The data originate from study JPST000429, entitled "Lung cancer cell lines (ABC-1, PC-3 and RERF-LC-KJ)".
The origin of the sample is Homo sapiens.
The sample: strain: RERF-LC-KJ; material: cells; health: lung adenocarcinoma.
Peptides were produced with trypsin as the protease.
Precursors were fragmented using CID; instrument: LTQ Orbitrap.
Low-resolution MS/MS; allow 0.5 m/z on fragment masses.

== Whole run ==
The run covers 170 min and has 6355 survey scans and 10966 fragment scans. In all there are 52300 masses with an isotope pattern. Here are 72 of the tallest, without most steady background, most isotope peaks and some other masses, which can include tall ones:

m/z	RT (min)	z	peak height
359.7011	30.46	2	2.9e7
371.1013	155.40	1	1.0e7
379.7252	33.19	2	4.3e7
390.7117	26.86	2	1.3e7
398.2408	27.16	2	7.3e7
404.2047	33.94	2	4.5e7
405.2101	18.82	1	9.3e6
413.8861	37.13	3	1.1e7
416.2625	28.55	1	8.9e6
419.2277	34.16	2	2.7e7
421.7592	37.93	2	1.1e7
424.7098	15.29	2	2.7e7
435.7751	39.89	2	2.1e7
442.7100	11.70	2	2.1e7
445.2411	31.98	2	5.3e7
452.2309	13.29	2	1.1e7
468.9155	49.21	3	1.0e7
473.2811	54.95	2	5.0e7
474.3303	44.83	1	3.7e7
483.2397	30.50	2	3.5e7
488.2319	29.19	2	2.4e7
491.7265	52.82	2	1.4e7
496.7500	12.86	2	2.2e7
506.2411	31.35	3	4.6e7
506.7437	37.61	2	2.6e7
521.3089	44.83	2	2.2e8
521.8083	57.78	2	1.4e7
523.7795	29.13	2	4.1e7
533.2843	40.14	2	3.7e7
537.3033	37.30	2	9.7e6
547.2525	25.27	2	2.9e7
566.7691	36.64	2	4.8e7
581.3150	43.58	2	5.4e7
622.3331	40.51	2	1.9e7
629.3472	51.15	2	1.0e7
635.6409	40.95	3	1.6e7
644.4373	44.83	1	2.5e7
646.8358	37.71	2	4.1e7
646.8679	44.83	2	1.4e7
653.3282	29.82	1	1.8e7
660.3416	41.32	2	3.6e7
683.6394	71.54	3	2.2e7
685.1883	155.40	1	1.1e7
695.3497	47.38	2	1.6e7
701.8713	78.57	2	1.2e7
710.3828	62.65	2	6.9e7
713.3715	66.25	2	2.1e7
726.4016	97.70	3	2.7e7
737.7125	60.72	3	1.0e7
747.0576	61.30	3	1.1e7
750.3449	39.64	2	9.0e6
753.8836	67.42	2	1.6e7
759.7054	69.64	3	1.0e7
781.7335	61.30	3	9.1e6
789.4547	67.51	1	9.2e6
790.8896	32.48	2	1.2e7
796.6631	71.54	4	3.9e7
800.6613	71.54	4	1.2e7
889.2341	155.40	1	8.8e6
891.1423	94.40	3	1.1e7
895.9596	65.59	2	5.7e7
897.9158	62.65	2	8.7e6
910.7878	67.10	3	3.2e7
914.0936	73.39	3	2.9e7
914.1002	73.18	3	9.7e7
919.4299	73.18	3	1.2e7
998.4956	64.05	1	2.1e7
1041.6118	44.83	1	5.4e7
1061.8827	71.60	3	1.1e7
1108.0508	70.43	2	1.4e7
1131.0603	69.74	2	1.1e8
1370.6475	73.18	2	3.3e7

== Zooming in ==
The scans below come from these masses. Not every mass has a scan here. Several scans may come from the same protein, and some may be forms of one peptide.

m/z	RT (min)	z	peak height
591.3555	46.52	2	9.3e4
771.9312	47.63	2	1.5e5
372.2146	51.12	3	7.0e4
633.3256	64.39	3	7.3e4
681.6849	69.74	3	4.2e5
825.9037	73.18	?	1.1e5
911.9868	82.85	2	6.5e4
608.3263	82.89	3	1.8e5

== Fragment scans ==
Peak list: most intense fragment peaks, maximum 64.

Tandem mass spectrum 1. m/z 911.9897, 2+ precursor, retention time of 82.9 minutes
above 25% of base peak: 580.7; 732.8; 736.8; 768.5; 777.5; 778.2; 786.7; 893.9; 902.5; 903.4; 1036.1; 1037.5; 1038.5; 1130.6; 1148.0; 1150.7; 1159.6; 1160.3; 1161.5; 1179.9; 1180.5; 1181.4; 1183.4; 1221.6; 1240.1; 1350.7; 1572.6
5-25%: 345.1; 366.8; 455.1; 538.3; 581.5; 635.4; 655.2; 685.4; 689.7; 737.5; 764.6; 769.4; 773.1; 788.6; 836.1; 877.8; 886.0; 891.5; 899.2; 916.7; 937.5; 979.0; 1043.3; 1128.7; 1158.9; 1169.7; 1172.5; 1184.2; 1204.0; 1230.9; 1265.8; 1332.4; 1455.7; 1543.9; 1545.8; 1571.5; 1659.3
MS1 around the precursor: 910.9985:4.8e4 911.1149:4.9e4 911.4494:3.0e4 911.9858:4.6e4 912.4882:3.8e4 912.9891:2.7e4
Ion assignments:
b4-H2O+ or y7++: 455.1
y4+: 538.3
b6-H2O+: 655.2
y12++: 732.8
y7-H2O+: 891.5
p-H2O++: 902.5
y8+: 1037.5
y8+ isotope: 1038.5
b9+: 1043.3
y9+: 1150.7
b10+: 1172.5
y10+: 1221.6
y11+: 1350.7
b13+: 1545.8
Best hit: ETEIEALKEELLFMK
Certainty: confident

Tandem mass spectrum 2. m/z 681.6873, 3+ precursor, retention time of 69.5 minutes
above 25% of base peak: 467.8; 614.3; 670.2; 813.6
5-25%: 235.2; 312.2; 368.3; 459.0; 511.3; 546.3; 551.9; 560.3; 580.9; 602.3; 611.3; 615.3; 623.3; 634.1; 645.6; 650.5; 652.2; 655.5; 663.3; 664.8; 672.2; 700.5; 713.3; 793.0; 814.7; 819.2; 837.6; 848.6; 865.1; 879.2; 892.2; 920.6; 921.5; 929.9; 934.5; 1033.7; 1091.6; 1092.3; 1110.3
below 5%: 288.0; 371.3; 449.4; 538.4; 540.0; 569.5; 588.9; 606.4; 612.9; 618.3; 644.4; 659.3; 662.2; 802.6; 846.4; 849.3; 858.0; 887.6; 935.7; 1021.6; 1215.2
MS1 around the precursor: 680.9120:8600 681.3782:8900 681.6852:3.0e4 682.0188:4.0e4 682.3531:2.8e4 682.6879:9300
Ion assignments:
y2+: 312.2
y8++: 467.8
b10-H2O++: 546.3
y10++: 580.9
b6-NH3+: 602.3
y16-H2O+++: 614.3
b12++ or y17-H2O+++: 652.2
y14++: 813.6
y7+: 837.6
y15++: 879.2
y16-H2O++: 920.6
y16++: 929.9
y8+: 934.5
y8+ isotope: 935.7
b10-H2O+: 1091.6
Best hit: ANTMSNYTLLPPSLLDHR
Certainty: confident

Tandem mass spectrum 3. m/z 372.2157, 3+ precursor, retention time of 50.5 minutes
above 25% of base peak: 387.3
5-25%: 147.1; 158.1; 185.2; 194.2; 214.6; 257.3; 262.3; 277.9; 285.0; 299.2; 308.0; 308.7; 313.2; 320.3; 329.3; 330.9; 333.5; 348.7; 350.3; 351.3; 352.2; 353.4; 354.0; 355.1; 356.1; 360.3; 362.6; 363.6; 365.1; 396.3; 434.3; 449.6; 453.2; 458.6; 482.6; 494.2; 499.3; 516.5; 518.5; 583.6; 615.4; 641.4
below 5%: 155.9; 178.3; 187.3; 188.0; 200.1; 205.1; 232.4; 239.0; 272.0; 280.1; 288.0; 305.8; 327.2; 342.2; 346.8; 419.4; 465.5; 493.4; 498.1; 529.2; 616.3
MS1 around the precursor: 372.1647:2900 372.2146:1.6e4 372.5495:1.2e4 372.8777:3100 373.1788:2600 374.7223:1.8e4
Ion assignments:
y1+: 147.1
b5+: 499.3
y5+: 516.5
y6+: 615.4
y6+ isotope: 616.3
Best hit: SEPGQVKAAVK as its M+1 isotope
Certainty: tentative

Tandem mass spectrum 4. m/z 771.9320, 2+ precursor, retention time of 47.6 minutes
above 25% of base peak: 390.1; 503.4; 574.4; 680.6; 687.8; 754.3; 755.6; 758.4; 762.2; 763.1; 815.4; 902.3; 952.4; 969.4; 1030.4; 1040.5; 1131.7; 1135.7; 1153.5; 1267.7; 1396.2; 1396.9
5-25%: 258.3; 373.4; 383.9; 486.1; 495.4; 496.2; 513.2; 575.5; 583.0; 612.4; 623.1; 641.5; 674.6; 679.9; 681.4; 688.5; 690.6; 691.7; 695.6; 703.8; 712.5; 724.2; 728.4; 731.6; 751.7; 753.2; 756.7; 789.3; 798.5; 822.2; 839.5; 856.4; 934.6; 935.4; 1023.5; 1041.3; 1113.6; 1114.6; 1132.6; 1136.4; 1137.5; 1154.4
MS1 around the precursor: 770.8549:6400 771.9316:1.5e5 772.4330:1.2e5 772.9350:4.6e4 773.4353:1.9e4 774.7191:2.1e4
Ion assignments:
y2-H2O+: 258.3
b5+: 574.4
b5+ isotope: 575.5
y12++: 679.9
y6+: 688.5
b7+: 758.4
p-H2O++: 763.1
b10-H2O+: 1023.5
b12+: 1267.7
b13+: 1396.9
Best hit: LAFNQPSPVSLLEK
Certainty: fairly confident

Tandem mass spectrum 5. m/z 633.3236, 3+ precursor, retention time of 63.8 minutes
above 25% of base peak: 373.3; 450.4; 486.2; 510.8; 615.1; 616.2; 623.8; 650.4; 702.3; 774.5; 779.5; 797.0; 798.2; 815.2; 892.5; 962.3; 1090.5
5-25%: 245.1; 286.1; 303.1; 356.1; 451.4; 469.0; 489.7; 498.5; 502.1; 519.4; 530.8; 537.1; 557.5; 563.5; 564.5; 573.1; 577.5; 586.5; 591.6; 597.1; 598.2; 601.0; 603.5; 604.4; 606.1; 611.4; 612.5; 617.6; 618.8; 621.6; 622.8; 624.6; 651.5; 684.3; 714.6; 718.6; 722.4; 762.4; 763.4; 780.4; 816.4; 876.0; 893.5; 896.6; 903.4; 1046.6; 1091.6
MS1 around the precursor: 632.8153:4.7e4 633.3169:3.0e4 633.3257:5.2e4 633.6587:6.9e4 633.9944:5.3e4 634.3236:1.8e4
Ion assignments:
y2-NH3+: 286.1
y2+: 303.1
y3+: 450.4
y3+ isotope: 451.4
y8++: 498.5
b5+: 502.1
b6+: 615.1
b6+ isotope: 616.2
b7-H2O+: 684.3
b7+: 702.3
b16++: 876.0
y16++: 892.5
Best hit: LVSAMISAEGEVMEFRK as its M+1 isotope
Certainty: leaning

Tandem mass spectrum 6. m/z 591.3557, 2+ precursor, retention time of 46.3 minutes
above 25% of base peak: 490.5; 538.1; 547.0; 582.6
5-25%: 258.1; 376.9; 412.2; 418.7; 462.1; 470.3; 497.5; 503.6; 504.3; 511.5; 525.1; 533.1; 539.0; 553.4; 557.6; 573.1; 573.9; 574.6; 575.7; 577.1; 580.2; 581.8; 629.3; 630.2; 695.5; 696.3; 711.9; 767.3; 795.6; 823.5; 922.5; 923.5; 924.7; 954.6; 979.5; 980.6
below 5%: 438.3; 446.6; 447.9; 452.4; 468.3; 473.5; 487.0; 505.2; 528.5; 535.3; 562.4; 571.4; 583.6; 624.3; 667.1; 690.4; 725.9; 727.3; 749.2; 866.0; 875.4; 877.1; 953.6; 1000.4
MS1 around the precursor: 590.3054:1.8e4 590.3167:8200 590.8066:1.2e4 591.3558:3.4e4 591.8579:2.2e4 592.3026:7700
Ion assignments:
b2+: 258.1
y5-H2O+ or b9++: 412.2
b11++: 490.5
b5-H2O+: 535.3
b12++: 547.0
b5+: 553.4
p-H2O++: 582.6
b6+: 624.3
y8+: 629.3
b7+: 695.5
b9+: 823.5
b10+: 922.5
b11+: 979.5
b11+ isotope: 980.6
Best hit: TRPVVAAGAVGLA
Certainty: confident

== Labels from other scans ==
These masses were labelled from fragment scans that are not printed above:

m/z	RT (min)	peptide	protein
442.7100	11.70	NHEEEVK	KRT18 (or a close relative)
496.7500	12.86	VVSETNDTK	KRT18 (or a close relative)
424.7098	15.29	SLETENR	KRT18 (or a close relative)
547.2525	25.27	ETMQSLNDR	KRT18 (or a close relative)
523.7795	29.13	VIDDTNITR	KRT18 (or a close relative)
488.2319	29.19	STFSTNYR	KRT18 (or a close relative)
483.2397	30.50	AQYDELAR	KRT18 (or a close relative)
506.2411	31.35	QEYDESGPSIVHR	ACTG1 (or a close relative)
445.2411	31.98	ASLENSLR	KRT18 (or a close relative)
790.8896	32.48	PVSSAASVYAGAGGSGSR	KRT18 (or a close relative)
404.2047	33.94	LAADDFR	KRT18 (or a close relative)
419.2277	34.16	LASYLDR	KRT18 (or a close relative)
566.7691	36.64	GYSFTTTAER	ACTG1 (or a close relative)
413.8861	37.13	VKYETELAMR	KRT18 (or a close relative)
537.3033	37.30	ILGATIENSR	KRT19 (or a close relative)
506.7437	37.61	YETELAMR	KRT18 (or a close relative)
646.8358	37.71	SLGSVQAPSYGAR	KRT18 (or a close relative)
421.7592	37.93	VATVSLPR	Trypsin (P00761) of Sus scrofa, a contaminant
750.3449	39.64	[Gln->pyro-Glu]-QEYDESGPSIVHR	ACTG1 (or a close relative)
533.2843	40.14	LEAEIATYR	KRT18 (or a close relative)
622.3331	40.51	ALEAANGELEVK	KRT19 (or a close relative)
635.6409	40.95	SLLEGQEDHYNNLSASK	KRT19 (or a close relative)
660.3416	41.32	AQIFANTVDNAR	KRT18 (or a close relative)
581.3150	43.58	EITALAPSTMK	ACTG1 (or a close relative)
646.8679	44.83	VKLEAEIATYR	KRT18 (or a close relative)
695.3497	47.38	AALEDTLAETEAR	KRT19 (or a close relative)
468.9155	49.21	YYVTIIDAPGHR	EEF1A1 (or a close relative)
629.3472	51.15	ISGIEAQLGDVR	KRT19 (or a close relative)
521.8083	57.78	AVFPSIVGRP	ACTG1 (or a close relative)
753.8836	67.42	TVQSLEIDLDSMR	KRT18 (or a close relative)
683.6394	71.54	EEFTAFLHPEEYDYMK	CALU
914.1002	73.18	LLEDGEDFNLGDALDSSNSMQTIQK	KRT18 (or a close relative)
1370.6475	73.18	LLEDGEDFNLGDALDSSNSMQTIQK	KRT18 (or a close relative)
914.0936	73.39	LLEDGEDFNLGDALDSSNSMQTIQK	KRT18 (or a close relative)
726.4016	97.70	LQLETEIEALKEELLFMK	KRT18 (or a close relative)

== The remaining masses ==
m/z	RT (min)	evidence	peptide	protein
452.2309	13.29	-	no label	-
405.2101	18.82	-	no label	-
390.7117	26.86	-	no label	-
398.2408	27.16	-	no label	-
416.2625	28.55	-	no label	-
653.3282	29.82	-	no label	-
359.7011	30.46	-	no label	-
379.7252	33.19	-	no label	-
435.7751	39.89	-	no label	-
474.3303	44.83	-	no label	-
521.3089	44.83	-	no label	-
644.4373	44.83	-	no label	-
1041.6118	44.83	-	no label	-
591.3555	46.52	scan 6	TRPVVAAGAVGLA	ACADM
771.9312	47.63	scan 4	LAFNQPSPVSLLEK	-
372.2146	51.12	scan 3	SEPGQVKAAVK as its M+1 isotope (uncertain)	AKR1A1, if the peptide is right
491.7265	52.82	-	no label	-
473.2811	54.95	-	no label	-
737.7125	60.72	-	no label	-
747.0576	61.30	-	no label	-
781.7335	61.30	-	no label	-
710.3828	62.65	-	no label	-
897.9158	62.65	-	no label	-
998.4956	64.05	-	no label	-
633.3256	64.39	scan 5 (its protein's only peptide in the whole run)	LVSAMISAEGEVMEFRK as its M+1 isotope (uncertain)	DNAH10, if the peptide is right (rests on one peptide)
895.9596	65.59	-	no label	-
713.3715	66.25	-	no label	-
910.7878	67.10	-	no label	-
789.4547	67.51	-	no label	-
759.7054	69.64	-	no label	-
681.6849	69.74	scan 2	ANTMSNYTLLPPSLLDHR	SULT2B1
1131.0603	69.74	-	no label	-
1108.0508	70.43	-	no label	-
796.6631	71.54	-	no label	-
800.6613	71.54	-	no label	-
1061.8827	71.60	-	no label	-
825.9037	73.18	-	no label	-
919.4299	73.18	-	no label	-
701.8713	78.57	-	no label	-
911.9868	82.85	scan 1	ETEIEALKEELLFMK	KRT18 (or a close relative)
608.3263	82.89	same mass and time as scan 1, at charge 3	ETEIEALKEELLFMK	KRT18 (or a close relative)
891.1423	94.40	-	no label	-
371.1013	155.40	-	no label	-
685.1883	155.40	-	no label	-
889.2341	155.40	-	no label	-